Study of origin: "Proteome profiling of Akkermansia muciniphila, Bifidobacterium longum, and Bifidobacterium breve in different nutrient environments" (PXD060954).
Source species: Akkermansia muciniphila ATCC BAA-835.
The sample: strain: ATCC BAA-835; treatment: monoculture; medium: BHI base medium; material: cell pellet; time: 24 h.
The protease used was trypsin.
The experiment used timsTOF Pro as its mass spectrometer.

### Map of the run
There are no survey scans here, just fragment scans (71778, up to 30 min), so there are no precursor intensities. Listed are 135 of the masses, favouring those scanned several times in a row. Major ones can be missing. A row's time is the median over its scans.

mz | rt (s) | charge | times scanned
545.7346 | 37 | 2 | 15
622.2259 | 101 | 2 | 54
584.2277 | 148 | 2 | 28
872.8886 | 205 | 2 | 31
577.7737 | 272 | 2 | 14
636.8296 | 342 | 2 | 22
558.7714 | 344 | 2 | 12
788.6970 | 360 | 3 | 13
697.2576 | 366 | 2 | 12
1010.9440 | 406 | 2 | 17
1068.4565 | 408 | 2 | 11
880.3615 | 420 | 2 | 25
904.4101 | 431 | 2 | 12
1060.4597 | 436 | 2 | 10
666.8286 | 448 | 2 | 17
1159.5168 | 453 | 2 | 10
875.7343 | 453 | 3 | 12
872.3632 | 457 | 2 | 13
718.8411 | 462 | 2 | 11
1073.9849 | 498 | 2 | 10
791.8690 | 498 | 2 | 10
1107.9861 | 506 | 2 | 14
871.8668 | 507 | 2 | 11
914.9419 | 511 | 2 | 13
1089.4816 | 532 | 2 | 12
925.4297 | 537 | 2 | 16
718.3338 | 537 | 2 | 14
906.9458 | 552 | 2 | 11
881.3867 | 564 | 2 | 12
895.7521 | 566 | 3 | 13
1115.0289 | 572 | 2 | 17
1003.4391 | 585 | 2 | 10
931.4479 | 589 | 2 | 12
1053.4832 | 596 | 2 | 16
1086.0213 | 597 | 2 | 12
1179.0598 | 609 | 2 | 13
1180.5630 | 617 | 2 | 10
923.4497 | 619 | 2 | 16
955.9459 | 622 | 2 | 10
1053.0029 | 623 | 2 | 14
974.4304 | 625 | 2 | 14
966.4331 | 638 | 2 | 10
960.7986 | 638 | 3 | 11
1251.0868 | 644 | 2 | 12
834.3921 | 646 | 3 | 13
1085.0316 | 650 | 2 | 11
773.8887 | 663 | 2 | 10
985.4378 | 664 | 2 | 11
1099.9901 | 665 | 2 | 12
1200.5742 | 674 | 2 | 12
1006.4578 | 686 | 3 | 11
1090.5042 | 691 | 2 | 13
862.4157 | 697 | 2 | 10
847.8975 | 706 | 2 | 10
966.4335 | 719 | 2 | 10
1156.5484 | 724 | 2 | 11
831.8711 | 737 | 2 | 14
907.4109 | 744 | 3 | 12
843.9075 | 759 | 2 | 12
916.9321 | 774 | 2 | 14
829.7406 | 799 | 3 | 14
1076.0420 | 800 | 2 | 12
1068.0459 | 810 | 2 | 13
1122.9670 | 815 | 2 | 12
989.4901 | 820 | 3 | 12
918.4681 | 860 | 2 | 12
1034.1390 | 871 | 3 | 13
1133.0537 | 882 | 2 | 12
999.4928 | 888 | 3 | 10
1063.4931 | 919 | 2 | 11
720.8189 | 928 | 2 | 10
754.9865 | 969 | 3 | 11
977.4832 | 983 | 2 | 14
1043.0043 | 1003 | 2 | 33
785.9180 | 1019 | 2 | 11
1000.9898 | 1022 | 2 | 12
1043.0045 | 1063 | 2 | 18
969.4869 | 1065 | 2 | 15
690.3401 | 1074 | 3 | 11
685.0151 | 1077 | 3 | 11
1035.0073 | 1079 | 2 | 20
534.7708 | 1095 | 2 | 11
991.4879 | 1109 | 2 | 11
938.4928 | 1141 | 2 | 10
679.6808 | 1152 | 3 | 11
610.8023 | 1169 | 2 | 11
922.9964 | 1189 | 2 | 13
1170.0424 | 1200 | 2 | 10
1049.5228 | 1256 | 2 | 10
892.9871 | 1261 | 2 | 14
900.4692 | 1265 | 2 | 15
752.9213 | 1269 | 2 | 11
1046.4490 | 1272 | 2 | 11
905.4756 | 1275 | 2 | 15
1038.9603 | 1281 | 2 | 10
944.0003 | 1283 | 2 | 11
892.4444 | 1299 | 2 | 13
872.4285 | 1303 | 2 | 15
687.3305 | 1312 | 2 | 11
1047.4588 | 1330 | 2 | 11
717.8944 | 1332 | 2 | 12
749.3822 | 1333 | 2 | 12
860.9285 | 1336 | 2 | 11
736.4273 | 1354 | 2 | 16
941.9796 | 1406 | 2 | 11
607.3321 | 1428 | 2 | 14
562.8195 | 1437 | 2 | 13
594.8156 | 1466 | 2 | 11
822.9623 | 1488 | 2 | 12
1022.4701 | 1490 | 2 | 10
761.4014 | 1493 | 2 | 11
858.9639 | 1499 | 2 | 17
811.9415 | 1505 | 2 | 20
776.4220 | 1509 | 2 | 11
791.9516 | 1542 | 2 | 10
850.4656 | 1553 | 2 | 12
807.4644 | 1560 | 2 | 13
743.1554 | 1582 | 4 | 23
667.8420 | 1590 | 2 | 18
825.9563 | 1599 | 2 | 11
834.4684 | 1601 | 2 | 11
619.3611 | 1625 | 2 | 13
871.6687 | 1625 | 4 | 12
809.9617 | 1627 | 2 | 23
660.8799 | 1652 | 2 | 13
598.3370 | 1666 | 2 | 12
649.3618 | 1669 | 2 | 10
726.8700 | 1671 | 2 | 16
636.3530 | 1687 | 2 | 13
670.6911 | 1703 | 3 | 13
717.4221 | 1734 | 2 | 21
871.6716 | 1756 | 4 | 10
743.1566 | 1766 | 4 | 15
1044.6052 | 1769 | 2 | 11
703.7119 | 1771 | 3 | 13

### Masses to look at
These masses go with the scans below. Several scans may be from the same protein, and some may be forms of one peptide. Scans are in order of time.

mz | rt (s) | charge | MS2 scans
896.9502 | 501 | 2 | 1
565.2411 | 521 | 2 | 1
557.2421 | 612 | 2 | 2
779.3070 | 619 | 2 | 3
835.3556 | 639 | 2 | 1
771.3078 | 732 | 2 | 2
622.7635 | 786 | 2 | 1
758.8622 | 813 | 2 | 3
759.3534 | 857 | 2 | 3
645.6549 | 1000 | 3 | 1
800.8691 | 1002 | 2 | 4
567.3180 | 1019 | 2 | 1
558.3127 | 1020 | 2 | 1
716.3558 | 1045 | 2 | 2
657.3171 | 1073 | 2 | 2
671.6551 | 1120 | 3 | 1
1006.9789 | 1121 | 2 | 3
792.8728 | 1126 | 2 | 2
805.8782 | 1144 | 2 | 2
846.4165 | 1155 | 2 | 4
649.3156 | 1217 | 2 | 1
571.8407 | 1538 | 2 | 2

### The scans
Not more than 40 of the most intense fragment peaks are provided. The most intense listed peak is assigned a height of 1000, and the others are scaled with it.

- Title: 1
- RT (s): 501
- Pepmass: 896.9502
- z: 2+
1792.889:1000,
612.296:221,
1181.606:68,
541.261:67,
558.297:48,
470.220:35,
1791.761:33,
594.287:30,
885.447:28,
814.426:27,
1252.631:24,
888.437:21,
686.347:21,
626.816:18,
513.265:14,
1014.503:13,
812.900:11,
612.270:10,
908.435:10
Possible identities: unassigned

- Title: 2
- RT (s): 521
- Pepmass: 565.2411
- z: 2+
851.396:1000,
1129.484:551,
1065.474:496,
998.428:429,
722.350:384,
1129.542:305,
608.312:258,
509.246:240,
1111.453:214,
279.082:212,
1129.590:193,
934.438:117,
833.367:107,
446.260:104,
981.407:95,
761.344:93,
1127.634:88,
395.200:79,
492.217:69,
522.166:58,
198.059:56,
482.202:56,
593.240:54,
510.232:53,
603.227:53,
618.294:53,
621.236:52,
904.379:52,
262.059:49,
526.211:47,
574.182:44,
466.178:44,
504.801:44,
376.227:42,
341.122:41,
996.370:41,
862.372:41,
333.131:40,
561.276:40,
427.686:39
Possible identities: {"MM[+15.9949]ENVNYGR": "95%"}
Source protein: Glycosyl hydrolase family 109 protein 1 (Amuc_0017, B2UL75) (or a close relative)
Peak labels: {"y3": 395.200, "y4": 509.246, "y5": 608.312, "y6": 722.350, "y7": 851.396, "y8": 998.428, "b2": 279.082, "b4": 522.166, "b5": 621.236, "y4-NH3": 492.217, "y8-CH4SO": 934.438, "y8-NH3": 981.407, "b5-H2O": 603.227, "a5": 593.240}

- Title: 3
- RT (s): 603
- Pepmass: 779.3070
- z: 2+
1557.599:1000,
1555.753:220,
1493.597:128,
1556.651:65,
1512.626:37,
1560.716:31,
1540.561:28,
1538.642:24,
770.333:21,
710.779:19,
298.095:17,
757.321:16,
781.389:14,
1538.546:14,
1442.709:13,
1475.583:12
Possible identities: {"HC[+57.0215]M[+15.9949]MMENVNYGR": "25%", "HC[+57.0215]MM[+15.9949]MENVNYGR": "20%", "HC[+57.0215]MMM[+15.9949]ENVNYGR": "15%", "anything else": "40%"}
Source protein: Glycosyl hydrolase family 109 protein 1 (Amuc_0017, B2UL75) (or a close relative), if the peptide is right
Peak labels (best match): {"y11(2+)": 710.779, "b2": 298.095, "prec": 1557.599}

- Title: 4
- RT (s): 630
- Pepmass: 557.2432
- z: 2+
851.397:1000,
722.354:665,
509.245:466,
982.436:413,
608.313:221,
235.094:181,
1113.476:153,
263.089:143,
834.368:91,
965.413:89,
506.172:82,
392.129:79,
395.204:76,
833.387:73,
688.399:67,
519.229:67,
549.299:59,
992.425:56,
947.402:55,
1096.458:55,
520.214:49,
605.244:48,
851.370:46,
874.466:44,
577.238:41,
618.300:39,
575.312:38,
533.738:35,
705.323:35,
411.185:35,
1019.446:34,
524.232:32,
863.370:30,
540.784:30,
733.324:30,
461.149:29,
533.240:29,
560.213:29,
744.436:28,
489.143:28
Relative to scan 2, this peptide measures about 16.00 Da lighter. Recurring here: that scan's y3, y4, y5, y6 and y7. Shifted by that mass: that scan's b2 to 263.089, b4 to 506.172, b5 to 605.244, y8 to 982.436.
Possible identities: {"MMENVNYGR": "99%"}
Source protein: Glycosyl hydrolase family 109 protein 1 (Amuc_0017, B2UL75) (or a close relative)
Peak labels: {"y3": 395.204, "y4": 509.245, "y5": 608.313, "y6": 722.354, "y7": 851.397, "y8": 982.436, "b2": 263.089, "b3": 392.129, "b4": 506.172, "b5": 605.244, "y6-NH3": 705.323, "y7-H2O": 833.387, "y7-NH3": 834.368, "y8-NH3": 965.413, "b4-NH3": 489.143, "a2": 235.094, "prec": 1113.476}

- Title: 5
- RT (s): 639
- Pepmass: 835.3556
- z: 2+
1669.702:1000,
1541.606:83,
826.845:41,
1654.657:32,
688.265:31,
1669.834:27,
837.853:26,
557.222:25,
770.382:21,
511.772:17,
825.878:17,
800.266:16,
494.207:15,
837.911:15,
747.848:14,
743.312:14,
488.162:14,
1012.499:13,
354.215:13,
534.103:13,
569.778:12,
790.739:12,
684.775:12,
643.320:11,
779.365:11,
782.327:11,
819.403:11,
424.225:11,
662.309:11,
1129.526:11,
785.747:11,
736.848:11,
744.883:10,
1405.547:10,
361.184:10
Possible identities: {"KHC[+57.0215]MMMENVNYGR": "90%"}
Source protein: Glycosyl hydrolase family 109 protein 1 (Amuc_0017, B2UL75) (or a close relative)
Peak labels: {"y12": 1541.606, "b4": 557.222, "b5": 688.265, "prec-NH3(2+)": 826.845, "prec": 1669.702}

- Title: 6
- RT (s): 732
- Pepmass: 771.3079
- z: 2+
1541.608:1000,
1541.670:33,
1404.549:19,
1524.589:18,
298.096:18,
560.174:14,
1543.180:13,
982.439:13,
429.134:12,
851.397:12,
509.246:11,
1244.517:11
Compared with scan 4, the neutral mass is about 428.13 Da heavier. The peaks in common include scan 4's y4, y7 and y8.
Possible identities: {"HC[+57.0215]MMMENVNYGR": "90%"}
Source protein: Glycosyl hydrolase family 109 protein 1 (Amuc_0017, B2UL75) (or a close relative)
Peak labels: {"y4": 509.246, "y7": 851.397, "y8": 982.439, "y10": 1244.517, "y11": 1404.549, "b2": 298.096, "b3": 429.134, "b4": 560.174, "prec": 1541.608}

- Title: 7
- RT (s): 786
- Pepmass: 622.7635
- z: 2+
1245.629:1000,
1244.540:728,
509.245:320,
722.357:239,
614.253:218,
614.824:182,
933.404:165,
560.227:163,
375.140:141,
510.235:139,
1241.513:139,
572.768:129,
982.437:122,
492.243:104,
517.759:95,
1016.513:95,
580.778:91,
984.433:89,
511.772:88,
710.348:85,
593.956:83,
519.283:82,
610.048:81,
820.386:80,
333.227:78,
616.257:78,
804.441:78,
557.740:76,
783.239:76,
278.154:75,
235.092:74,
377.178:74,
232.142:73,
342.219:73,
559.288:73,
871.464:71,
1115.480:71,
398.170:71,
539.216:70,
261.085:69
Compared with scan 4, this peptide measures about 131.04 Da heavier. Recurring here: that scan's y4, y6 and y8.
Possible identities: {"MMMENVNYGR": "80%", "anything else": "20%"}
Source protein: Glycosyl hydrolase family 109 protein 1 (Amuc_0017, B2UL75) (or a close relative), if the peptide is right
Peak labels: {"y2": 232.142, "y4": 509.245, "y6": 722.357, "y8": 982.437, "a2": 235.092, "prec-NH3(2+)": 614.253}

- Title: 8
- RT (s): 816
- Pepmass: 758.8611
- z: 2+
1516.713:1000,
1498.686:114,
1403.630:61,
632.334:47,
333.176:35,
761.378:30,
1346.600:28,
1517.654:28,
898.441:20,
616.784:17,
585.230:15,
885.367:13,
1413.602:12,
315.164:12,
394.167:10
Possible identities: {"LGNGNYHEWIEGK": "99%"}
Source protein: Glycosyl hydrolase family 109 protein 1 (Amuc_0017, B2UL75)
Peak labels: {"y3": 333.176, "y5": 632.334, "y6": 761.378, "y7": 898.441, "y10(2+)": 616.784, "y11": 1346.600, "y12": 1403.630, "b8": 885.367, "y3-H2O": 315.164, "prec": 1516.713}

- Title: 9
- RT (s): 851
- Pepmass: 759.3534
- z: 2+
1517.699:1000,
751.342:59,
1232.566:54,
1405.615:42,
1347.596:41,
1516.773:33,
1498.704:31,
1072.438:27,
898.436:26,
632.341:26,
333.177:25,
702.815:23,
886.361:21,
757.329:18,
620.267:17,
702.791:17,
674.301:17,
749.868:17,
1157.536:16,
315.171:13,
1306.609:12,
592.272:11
Against scan 8, the neutral mass is about 0.98 Da heavier. The peaks in common include that scan's y3, y5 and y7. Shifted by that mass: that scan's b8 to 886.361, y11 to 1347.596.
Possible identities: {"LGN[+0.9840]GNYHEWIEGK": "99%"}
Source protein: Glycosyl hydrolase family 109 protein 1 (Amuc_0017, B2UL75)
Peak labels: {"y3": 333.177, "y5": 632.341, "y7": 898.436, "y10": 1232.566, "y11": 1347.596, "y11(2+)": 674.301, "y12(2+)": 702.815, "b6": 620.267, "b7": 757.329, "b8": 886.361, "b9": 1072.438, "y3-H2O": 315.171, "y9-H2O": 1157.536, "a6": 592.272, "prec": 1517.699}

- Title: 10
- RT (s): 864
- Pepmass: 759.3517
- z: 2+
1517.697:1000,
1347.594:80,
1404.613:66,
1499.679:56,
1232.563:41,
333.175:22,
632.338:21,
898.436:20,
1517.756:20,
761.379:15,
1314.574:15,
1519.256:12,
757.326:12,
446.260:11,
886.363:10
The same precursor as scan 9 and at about the same time. The peaks in common include scan 9's b7, b8, y3, y5, y7, y10 and y11.
Possible identities: {"LGN[+0.9840]GNYHEWIEGK": "98%"}
Source protein: Glycosyl hydrolase family 109 protein 1 (Amuc_0017, B2UL75)
Peak labels: {"y3": 333.175, "y4": 446.260, "y5": 632.338, "y6": 761.379, "y7": 898.436, "y10": 1232.563, "y11": 1347.594, "y12": 1404.613, "b7": 757.326, "b8": 886.363, "b11": 1314.574, "prec": 1517.697}

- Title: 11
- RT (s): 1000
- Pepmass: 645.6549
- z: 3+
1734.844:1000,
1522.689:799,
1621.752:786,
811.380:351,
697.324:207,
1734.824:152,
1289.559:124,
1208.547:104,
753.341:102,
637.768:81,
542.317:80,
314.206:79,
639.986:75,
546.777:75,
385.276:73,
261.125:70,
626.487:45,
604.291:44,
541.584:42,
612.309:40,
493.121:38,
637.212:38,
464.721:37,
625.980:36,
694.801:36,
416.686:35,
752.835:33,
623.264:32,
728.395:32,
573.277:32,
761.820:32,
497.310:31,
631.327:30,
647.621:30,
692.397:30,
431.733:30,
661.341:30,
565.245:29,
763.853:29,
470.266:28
Possible identities: {"TVLVEWDETSPRPYSR": "90%"}
Source protein: Glycosyl hydrolase family 109 protein 1 (Amuc_0017, B2UL75)
Peak labels: {"y7(2+)": 431.733, "y9(2+)": 546.777, "y10(2+)": 604.291, "y11(2+)": 697.324, "y12": 1522.689, "y13": 1621.752, "y13(2+)": 811.380, "y14": 1734.844, "b3": 314.206, "b5": 542.317, "b6": 728.395, "y5-NH3": 661.341, "y12-H2O(2+)": 752.835, "y12-NH3(2+)": 753.341, "prec-NH3(3+)": 639.986}

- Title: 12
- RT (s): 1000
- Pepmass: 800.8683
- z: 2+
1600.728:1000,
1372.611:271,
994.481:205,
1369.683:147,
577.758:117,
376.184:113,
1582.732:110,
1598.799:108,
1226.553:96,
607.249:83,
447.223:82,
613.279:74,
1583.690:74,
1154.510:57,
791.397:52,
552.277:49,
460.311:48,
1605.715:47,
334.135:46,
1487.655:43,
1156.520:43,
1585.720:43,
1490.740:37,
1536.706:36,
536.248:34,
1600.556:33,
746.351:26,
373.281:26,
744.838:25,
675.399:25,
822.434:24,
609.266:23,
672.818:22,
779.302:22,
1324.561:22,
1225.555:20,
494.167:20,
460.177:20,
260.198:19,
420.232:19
Possible identities: {"LDFAC[+57.0215]GDM[+15.9949]NTSIIK": "99%"}
Source protein: Glycosyl hydrolase family 109 protein 1 (Amuc_0017, B2UL75)
Peak labels: {"y2": 260.198, "y3": 373.281, "y4": 460.311, "y6": 675.399, "y7": 822.434, "y9": 994.481, "y10": 1154.510, "y10(2+)": 577.758, "y11": 1225.555, "y11(2+)": 613.279, "y12": 1372.611, "y13": 1487.655, "b3": 376.184, "b4": 447.223, "b5": 607.249, "b7": 779.302, "prec": 1600.728, "internal DFAC[+57.0215]": 494.167}

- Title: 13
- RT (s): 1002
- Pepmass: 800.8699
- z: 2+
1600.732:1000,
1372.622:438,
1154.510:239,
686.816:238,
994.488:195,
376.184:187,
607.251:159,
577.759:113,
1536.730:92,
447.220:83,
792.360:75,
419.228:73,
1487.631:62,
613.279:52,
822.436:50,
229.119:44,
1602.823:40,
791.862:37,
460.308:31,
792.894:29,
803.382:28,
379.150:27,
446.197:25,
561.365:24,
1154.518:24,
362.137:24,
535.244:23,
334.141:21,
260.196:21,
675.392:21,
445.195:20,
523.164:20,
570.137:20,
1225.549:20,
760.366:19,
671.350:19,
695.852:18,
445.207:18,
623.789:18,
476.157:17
Same precursor as scan 12 and at about the same time. The peaks in common include scan 12's y7, y9, y10, y10(2+), y11, y11(2+), y12 and y13.
Possible identities: {"LDFAC[+57.0215]GDM[+15.9949]NTSIIK": "99%"}
Source protein: Glycosyl hydrolase family 109 protein 1 (Amuc_0017, B2UL75)
Peak labels: {"y2": 260.196, "y4": 460.308, "y5": 561.365, "y6": 675.392, "y7": 822.436, "y9": 994.488, "y10": 1154.518, "y10(2+)": 577.759, "y11": 1225.549, "y11(2+)": 613.279, "y12": 1372.622, "y12(2+)": 686.816, "y13": 1487.631, "b2": 229.119, "b3": 376.184, "b4": 447.220, "b5": 607.251, "a4": 419.228, "prec-H2O(2+)": 791.862, "prec-NH3(2+)": 792.360, "prec": 1600.732, "internal DFA": 334.141}

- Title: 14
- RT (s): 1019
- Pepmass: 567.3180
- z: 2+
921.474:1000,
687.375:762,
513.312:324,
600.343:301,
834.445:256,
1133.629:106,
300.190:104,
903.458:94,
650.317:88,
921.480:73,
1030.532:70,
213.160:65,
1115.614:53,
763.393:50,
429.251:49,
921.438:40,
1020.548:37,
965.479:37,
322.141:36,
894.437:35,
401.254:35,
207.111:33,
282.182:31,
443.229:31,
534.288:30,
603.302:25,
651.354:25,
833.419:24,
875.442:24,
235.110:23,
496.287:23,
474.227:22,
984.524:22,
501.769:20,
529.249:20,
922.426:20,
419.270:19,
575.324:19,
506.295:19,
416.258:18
Possible identities: {"LVSFSSPALGR": "99%"}
Source protein: Glycosyl hydrolase family 109 protein 1 (Amuc_0017, B2UL75)
Peak labels: {"y4": 416.258, "y5": 513.312, "y6": 600.343, "y7": 687.375, "y8": 834.445, "y9": 921.480, "y10": 1020.548, "b2": 213.160, "b3": 300.190, "b5": 534.288, "y5-NH3": 496.287, "y9-H2O": 903.458, "y10-H2O(2+)": 501.769, "b3-H2O": 282.182, "b4-H2O": 429.251, "b6-H2O": 603.302, "a5": 506.295, "prec": 1133.629}
Probably co-isolated: VAAMLTELC[+57.0215]K (2+), giving y5 650.317, y6 763.393, y7 894.437, y8 965.479

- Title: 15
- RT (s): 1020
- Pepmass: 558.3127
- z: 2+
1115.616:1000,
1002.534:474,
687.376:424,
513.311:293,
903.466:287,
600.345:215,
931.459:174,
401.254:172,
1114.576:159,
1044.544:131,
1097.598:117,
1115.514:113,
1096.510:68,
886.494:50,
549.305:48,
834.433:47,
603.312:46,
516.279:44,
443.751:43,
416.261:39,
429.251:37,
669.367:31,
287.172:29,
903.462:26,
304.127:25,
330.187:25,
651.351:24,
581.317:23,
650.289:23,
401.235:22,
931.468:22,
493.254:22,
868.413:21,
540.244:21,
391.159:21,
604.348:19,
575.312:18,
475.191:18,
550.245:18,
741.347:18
Compared with scan 14, the neutral mass is about 18.01 Da lighter. Shared peaks include that scan's y4, y5, y6 and y7. Shifted by that mass: that scan's b5 to 516.279, y9 to 903.466, y10 to 1002.534.
Possible identities: {"LVS[-18.0106]FSSPALGR": "90%"}
Source protein: Glycosyl hydrolase family 109 protein 1 (Amuc_0017, B2UL75)
Peak labels: {"y4": 416.261, "y5": 513.311, "y6": 600.345, "y7": 687.376, "y9": 903.466, "y10": 1002.534, "b4": 429.251, "b5": 516.279, "b6": 603.312, "y7-H2O": 669.367, "y10-NH3(2+)": 493.254, "a4": 401.254, "prec-H2O(2+)": 549.305, "prec": 1115.616, "internal S[-18.0106]FS": 304.127, "internal S[-18.0106]FSS": 391.159}

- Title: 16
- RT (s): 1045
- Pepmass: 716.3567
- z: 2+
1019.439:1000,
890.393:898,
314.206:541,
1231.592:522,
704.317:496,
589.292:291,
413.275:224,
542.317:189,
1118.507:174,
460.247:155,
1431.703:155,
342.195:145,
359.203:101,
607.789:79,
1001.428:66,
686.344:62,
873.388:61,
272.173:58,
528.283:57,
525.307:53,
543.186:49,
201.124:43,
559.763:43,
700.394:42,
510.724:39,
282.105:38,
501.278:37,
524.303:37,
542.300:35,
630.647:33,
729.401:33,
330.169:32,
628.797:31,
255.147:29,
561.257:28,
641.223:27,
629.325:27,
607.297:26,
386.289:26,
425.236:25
Relative to scan 11, the neutral mass is about 503.24 Da lighter. Shared peaks include that scan's b3 and b5. Shifted by that mass, divided by the ion's charge: that scan's y12 to 1019.439 (y8 here), y13 to 1118.507 (y9 here), y13(2+) to 559.763 (y9(2+) here), y14 to 1231.592 (y10 here).
Possible identities: {"TVLVEWDETSPR": "99%"}
Source protein: Glycosyl hydrolase family 109 protein 1 (Amuc_0017, B2UL75)
Peak labels: {"y2": 272.173, "y3": 359.203, "y4": 460.247, "y5": 589.292, "y6": 704.317, "y7": 890.393, "y8": 1019.439, "y9": 1118.507, "y9(2+)": 559.763, "y10": 1231.592, "b2": 201.124, "b3": 314.206, "b4": 413.275, "b5": 542.317, "y2-NH3": 255.147, "y8-H2O": 1001.428, "y10-H2O(2+)": 607.297, "y10-NH3(2+)": 607.789, "b5-H2O": 524.303, "prec": 1431.703, "internal LVEW": 528.283}

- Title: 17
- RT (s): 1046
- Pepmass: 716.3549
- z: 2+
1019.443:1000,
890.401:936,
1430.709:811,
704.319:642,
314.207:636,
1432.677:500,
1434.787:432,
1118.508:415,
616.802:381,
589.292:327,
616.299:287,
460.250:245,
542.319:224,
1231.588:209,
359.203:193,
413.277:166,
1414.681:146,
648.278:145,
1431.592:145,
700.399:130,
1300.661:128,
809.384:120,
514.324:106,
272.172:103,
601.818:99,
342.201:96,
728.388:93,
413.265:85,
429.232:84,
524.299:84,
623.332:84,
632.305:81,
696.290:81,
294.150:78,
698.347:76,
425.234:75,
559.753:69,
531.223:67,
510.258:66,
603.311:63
The same precursor as scan 16 and at about the same time. Recurring here: that scan's y4, y5, y6, y7, y8, y9, y9(2+) and y10.
Possible identities: {"TVLVEWDETSPR": "99%"}
Source protein: Glycosyl hydrolase family 109 protein 1 (Amuc_0017, B2UL75)
Peak labels: {"y2": 272.172, "y3": 359.203, "y4": 460.250, "y5": 589.292, "y6": 704.319, "y7": 890.401, "y8": 1019.443, "y9": 1118.508, "y9(2+)": 559.753, "y10": 1231.588, "y10(2+)": 616.299, "b3": 314.207, "b4": 413.277, "b5": 542.319, "b6": 728.388, "b5-H2O": 524.299, "a5": 514.324, "a6": 700.399, "internal LVE": 342.201, "y10(2+) iso1": 616.802}

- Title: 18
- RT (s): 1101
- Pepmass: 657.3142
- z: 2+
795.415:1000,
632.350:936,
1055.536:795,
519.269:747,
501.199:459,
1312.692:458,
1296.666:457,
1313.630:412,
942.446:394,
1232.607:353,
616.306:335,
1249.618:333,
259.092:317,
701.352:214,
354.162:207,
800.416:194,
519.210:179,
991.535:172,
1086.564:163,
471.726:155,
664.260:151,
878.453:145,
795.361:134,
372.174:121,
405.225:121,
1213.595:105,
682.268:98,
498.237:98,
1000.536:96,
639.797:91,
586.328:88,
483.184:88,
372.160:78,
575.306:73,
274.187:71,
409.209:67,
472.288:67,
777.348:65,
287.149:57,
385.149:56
Possible identities: {"EELM[+15.9949]YLNMVR": "99%"}
Source protein: Glycosyl hydrolase family 109 protein 1 (Amuc_0017, B2UL75)
Peak labels: {"y2": 274.187, "y3": 405.225, "y4": 519.269, "y5": 632.350, "y6": 795.415, "y7": 942.446, "y7(2+)": 471.726, "y8": 1055.536, "b2": 259.092, "b3": 372.174, "b4": 519.210, "b5": 682.268, "b6": 795.361, "y7-CH4SO": 878.453, "y8-CH4SO": 991.535, "b3-H2O": 354.162, "b4-H2O": 501.199, "b5-H2O": 664.260, "b6-H2O": 777.348}
Probably co-isolated: QWSLVDNPSLR (2+), giving y4 472.288, y5 586.328, y6 701.352, y9 1000.536

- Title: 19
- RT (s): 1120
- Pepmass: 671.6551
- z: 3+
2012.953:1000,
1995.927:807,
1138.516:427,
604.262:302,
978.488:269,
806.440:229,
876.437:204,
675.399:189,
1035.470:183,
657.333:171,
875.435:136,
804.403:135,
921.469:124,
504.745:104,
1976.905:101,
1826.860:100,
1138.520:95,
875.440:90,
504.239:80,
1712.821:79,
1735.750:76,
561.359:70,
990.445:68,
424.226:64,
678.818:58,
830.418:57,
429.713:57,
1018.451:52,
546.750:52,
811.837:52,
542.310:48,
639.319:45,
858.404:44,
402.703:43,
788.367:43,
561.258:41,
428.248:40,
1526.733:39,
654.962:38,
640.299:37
Possible identities: {"WNKLDFAC[+57.0215]GDMNTSIIK": "99%"}
Source protein: Glycosyl hydrolase family 109 protein 1 (Amuc_0017, B2UL75)
Peak labels: {"y5": 561.359, "y6": 675.399, "y7": 806.440, "y8": 921.469, "y9": 978.488, "y10": 1138.520, "y12(2+)": 678.818, "y15": 1712.821, "y16": 1826.860, "b4": 542.310, "b5": 657.333, "b6": 804.403, "b6(2+)": 402.703, "b7": 875.440, "b8": 1035.470, "b9(2+)": 546.750, "b10(2+)": 604.262, "y10-NH3(2+)": 561.258, "b5-H2O": 639.319, "b5-NH3": 640.299, "b7-NH3": 858.404, "b7-NH3(2+)": 429.713, "b8-NH3": 1018.451, "b14-H2O(2+)": 811.837, "b15-H2O": 1735.750, "prec": 2012.953}

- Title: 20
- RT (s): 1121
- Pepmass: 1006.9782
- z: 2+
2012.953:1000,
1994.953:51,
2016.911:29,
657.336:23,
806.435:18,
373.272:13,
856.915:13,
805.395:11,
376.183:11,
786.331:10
Possible identities: {"WNKLDFAC[+57.0215]GDMNTSIIK": "60%", "anything else": "40%"}
Source protein: Glycosyl hydrolase family 109 protein 1 (Amuc_0017, B2UL75), if the peptide is right
Peak labels: {"y7": 806.435, "y15(2+)": 856.915, "b5": 657.336, "prec": 2012.953}

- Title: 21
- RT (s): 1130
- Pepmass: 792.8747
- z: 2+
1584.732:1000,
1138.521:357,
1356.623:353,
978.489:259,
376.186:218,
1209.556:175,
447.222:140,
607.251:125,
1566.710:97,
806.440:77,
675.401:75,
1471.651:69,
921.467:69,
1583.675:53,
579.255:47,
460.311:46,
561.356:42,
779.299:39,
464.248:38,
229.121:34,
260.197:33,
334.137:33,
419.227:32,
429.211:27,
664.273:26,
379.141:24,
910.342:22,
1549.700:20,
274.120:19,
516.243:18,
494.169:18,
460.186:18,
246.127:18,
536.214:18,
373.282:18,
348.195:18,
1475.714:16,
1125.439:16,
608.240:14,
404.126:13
Relative to scan 12, the neutral mass is about 15.99 Da lighter. Recurring here: that scan's b3, b4, b5, b7, y2, y3, y4 and y6. Moved by the same mass: scan 12's y7 to 806.440, y9 to 978.489, y10 to 1138.521, y11 to 1209.556, y12 to 1356.623.
Possible identities: {"LDFAC[+57.0215]GDMNTSIIK": "99%"}
Source protein: Glycosyl hydrolase family 109 protein 1 (Amuc_0017, B2UL75)
Peak labels: {"y2": 260.197, "y3": 373.282, "y4": 460.311, "y5": 561.356, "y6": 675.401, "y7": 806.440, "y8": 921.467, "y9": 978.489, "y10": 1138.521, "y11": 1209.556, "y12": 1356.623, "y13": 1471.651, "b2": 229.121, "b3": 376.186, "b4": 447.222, "b5": 607.251, "b6": 664.273, "b7": 779.299, "b8": 910.342, "b10": 1125.439, "b4-H2O": 429.211, "a4": 419.227, "a5": 579.255, "prec": 1584.732, "internal DFA": 334.137, "internal FAC[+57.0215]": 379.141, "internal DFAC[+57.0215]": 494.169}

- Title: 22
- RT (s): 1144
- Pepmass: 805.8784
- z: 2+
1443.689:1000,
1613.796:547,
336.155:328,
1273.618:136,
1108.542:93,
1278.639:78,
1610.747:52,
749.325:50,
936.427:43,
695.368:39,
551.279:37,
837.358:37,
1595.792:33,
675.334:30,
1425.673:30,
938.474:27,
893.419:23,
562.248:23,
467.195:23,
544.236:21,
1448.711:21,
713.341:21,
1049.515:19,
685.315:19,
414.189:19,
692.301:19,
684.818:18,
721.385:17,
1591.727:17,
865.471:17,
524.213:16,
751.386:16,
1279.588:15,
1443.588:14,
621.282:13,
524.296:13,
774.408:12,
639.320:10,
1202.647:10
Possible identities: {"ELW[+3.9949]EIVDTSEETR": "40%", "anything else": "60%"}
Source protein: Glycosyl hydrolase family 109 protein 1 (Amuc_0017, B2UL75), if the peptide is right
Peak labels: {"y5": 621.282, "y7": 837.358, "y8": 936.427, "y9": 1049.515, "y11(2+)": 684.818, "b4": 562.248, "b5": 675.334, "b6": 774.408, "b4-H2O": 544.236, "prec": 1610.747, "y11(2+) iso1": 685.315}

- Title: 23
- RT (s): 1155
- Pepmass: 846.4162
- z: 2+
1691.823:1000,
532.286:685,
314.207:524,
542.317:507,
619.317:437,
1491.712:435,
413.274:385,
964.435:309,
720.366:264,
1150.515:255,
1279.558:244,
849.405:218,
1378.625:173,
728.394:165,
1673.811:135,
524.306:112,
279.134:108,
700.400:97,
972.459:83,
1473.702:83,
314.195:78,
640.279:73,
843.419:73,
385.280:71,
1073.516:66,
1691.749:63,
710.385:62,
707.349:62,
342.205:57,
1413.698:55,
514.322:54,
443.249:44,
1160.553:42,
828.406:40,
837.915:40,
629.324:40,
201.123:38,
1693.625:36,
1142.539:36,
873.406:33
Against scan 11, the neutral mass is about 243.13 Da lighter. Recurring here: scan 11's b3, b5 and b6. Moved by the same mass: that scan's y12 to 1279.558 (y10 here), y13 to 1378.625 (y11 here), y14 to 1491.712 (y12 here).
Possible identities: {"TVLVEWDETSPRPY": "99%"}
Source protein: Glycosyl hydrolase family 109 protein 1 (Amuc_0017, B2UL75)
Peak labels: {"y2": 279.134, "y4": 532.286, "y5": 619.317, "y6": 720.366, "y7": 849.405, "y8": 964.435, "y9": 1150.515, "y10": 1279.558, "y10(2+)": 640.279, "y11": 1378.625, "y12": 1491.712, "b2": 201.123, "b3": 314.207, "b4": 413.274, "b5": 542.317, "b6": 728.394, "b7": 843.419, "b8": 972.459, "b9": 1073.516, "b10": 1160.553, "b12": 1413.698, "b12(2+)": 707.349, "y12-H2O": 1473.702, "b5-H2O": 524.306, "b6-H2O": 710.385, "b10-H2O": 1142.539, "a4": 385.280, "a5": 514.322, "a6": 700.400, "prec-NH3(2+)": 837.915, "prec": 1691.823}

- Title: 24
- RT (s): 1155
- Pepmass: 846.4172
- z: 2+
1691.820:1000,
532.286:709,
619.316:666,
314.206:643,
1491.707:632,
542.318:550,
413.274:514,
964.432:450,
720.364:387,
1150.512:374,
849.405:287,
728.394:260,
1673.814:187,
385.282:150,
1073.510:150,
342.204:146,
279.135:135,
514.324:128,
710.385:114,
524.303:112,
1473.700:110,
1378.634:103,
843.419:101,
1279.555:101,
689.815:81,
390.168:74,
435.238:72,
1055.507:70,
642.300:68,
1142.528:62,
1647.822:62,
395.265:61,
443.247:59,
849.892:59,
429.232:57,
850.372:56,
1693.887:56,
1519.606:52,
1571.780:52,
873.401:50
Same precursor as scan 23 and at about the same time. Recurring here: scan 23's y5, y6, y7, y8, y9, y10, y11 and y12.
Possible identities: {"TVLVEWDETSPRPY": "99%"}
Source protein: Glycosyl hydrolase family 109 protein 1 (Amuc_0017, B2UL75)
Peak labels: {"y2": 279.135, "y3": 435.238, "y4": 532.286, "y5": 619.316, "y6": 720.364, "y7": 849.405, "y8": 964.432, "y9": 1150.512, "y10": 1279.555, "y11": 1378.634, "y11(2+)": 689.815, "y12": 1491.707, "b3": 314.206, "b4": 413.274, "b5": 542.318, "b6": 728.394, "b7": 843.419, "b9": 1073.510, "y12-H2O": 1473.700, "b4-H2O": 395.265, "b5-H2O": 524.303, "b6-H2O": 710.385, "b9-H2O": 1055.507, "b10-H2O": 1142.528, "a4": 385.282, "a5": 514.324, "prec": 1691.820, "internal LVE": 342.204}

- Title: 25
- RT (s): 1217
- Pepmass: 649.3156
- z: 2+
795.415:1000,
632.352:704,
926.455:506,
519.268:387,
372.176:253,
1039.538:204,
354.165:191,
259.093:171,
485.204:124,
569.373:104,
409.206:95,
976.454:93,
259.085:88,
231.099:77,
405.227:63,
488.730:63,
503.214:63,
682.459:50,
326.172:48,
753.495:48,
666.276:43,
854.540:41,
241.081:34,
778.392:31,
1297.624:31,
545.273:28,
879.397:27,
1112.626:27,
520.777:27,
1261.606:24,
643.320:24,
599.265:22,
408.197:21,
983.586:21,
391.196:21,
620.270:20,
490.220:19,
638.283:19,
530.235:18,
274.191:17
Compared with scan 18, this peptide measures about 16.00 Da lighter. Recurring here: that scan's b2, b3, y3, y4, y5 and y6. Shifted by that mass: scan 18's b4 to 503.214, b5 to 666.276, y7 to 926.455, y8 to 1039.538.
Possible identities: {"EELMYLNMVR": "99%"}
Source protein: Glycosyl hydrolase family 109 protein 1 (Amuc_0017, B2UL75)
Peak labels: {"y3": 405.227, "y4": 519.268, "y5": 632.352, "y6": 795.415, "y7": 926.455, "y8": 1039.538, "b2": 259.093, "b3": 372.176, "b4": 503.214, "b5": 666.276, "y6-NH3": 778.392, "b2-H2O": 241.081, "b3-H2O": 354.165, "b4-H2O": 485.204, "a2": 231.099, "a5": 638.283, "prec": 1297.624, "internal YLN": 391.196, "internal LMY": 408.197}
Probably co-isolated: SVEETALPLLAR (2+), giving y5 569.373, y6 682.459, y7 753.495, y8 854.540, y9 983.586, y10 1112.626

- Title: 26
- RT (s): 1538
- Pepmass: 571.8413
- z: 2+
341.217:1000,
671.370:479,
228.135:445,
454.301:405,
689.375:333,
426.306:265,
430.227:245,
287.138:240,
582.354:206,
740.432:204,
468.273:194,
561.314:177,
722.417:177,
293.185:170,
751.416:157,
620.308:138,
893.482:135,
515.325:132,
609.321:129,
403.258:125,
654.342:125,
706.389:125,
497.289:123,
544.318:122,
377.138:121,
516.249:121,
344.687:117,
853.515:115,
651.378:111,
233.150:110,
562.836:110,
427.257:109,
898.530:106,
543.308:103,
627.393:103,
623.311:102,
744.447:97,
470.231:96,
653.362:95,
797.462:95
Possible identities: {"LNLIQGTLGTL": "99%"}
Source protein: Glycosyl hydrolase family 109 protein 1 (Amuc_0017, B2UL75)
Peak labels: {"y2": 233.150, "y4": 403.258, "y6": 561.314, "y7": 689.375, "b2": 228.135, "b3": 341.217, "b4": 454.301, "b5": 582.354, "b7": 740.432, "b8": 853.515, "y6-H2O": 543.308, "y7-H2O": 671.370, "y9-NH3": 898.530, "b7-H2O": 722.417, "a4": 426.306, "prec-H2O(2+)": 562.836}

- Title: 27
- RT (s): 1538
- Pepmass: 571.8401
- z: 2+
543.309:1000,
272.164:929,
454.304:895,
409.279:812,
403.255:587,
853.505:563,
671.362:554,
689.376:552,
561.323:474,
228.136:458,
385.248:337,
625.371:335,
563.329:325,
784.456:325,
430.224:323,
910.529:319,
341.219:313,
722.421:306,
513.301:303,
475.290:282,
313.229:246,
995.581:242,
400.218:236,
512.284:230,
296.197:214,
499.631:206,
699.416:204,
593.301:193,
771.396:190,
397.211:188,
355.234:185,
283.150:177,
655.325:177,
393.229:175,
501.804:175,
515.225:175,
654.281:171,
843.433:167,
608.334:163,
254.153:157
The same precursor as scan 26 and at about the same time. Shared peaks include that scan's b2, b3, b4, b8, y4, y6 and y7.
Possible identities: {"LNLIQGTLGTL": "99%"}
Source protein: Glycosyl hydrolase family 109 protein 1 (Amuc_0017, B2UL75)
Peak labels: {"y4": 403.255, "y6": 561.323, "y7": 689.376, "b2": 228.136, "b3": 341.219, "b4": 454.304, "b8": 853.505, "b9": 910.529, "y3-H2O": 272.164, "y4-H2O": 385.248, "y6-H2O": 543.309, "y7-H2O": 671.362, "y8-H2O": 784.456, "b7-H2O": 722.421, "a3": 313.229, "prec-NH3(2+)": 563.329, "internal LIQ": 355.234, "internal IQGT": 400.218}

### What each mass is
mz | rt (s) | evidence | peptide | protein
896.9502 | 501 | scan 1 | unlabelled | -
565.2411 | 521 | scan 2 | MM[+15.9949]ENVNYGR | Amuc_0017 (or a close relative)
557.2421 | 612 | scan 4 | MMENVNYGR | Amuc_0017 (or a close relative)
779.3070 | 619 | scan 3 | HC[+57.0215]M[+15.9949]MMENVNYGR (only a guess) | Amuc_0017 (or a close relative), if the peptide is right
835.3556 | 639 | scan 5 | KHC[+57.0215]MMMENVNYGR | Amuc_0017 (or a close relative)
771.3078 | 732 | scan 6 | HC[+57.0215]MMMENVNYGR | Amuc_0017 (or a close relative)
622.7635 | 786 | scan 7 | MMMENVNYGR (uncertain) | Amuc_0017 (or a close relative), if the peptide is right
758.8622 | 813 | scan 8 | LGNGNYHEWIEGK | Amuc_0017
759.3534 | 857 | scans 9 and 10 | LGN[+0.9840]GNYHEWIEGK | Amuc_0017
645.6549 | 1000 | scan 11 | TVLVEWDETSPRPYSR | Amuc_0017
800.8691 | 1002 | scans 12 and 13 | LDFAC[+57.0215]GDM[+15.9949]NTSIIK | Amuc_0017
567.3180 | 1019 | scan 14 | LVSFSSPALGR | Amuc_0017
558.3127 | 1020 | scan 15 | LVS[-18.0106]FSSPALGR | Amuc_0017
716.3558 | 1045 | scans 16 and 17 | TVLVEWDETSPR | Amuc_0017
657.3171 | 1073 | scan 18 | EELM[+15.9949]YLNMVR | Amuc_0017
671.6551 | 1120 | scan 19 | WNKLDFAC[+57.0215]GDMNTSIIK | Amuc_0017
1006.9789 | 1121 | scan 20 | WNKLDFAC[+57.0215]GDMNTSIIK (uncertain) | Amuc_0017, if the peptide is right
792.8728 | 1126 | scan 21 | LDFAC[+57.0215]GDMNTSIIK | Amuc_0017
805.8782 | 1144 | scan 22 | ELW[+3.9949]EIVDTSEETR (only a guess) | Amuc_0017, if the peptide is right
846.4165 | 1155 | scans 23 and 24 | TVLVEWDETSPRPY | Amuc_0017
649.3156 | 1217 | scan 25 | EELMYLNMVR | Amuc_0017
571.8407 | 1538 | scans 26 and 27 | LNLIQGTLGTL | Amuc_0017

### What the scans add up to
- Scans 2, 4, 5, 6, 8, 9, 10, 11, 12, 13, 14, 15, 16, 17, 18, 19, 21, 23, 24, 25, 26 and 27: 12 peptides of Glycosyl hydrolase family 109 protein 1 (Amuc_0017, B2UL75). These scans cover residues 197-219, 288-298, 312-328, 334-360 and 372-384 of its 481 residues. 3 of the peptides could also come from a close relative. Scans 3, 7, 20 and 22 may belong here too.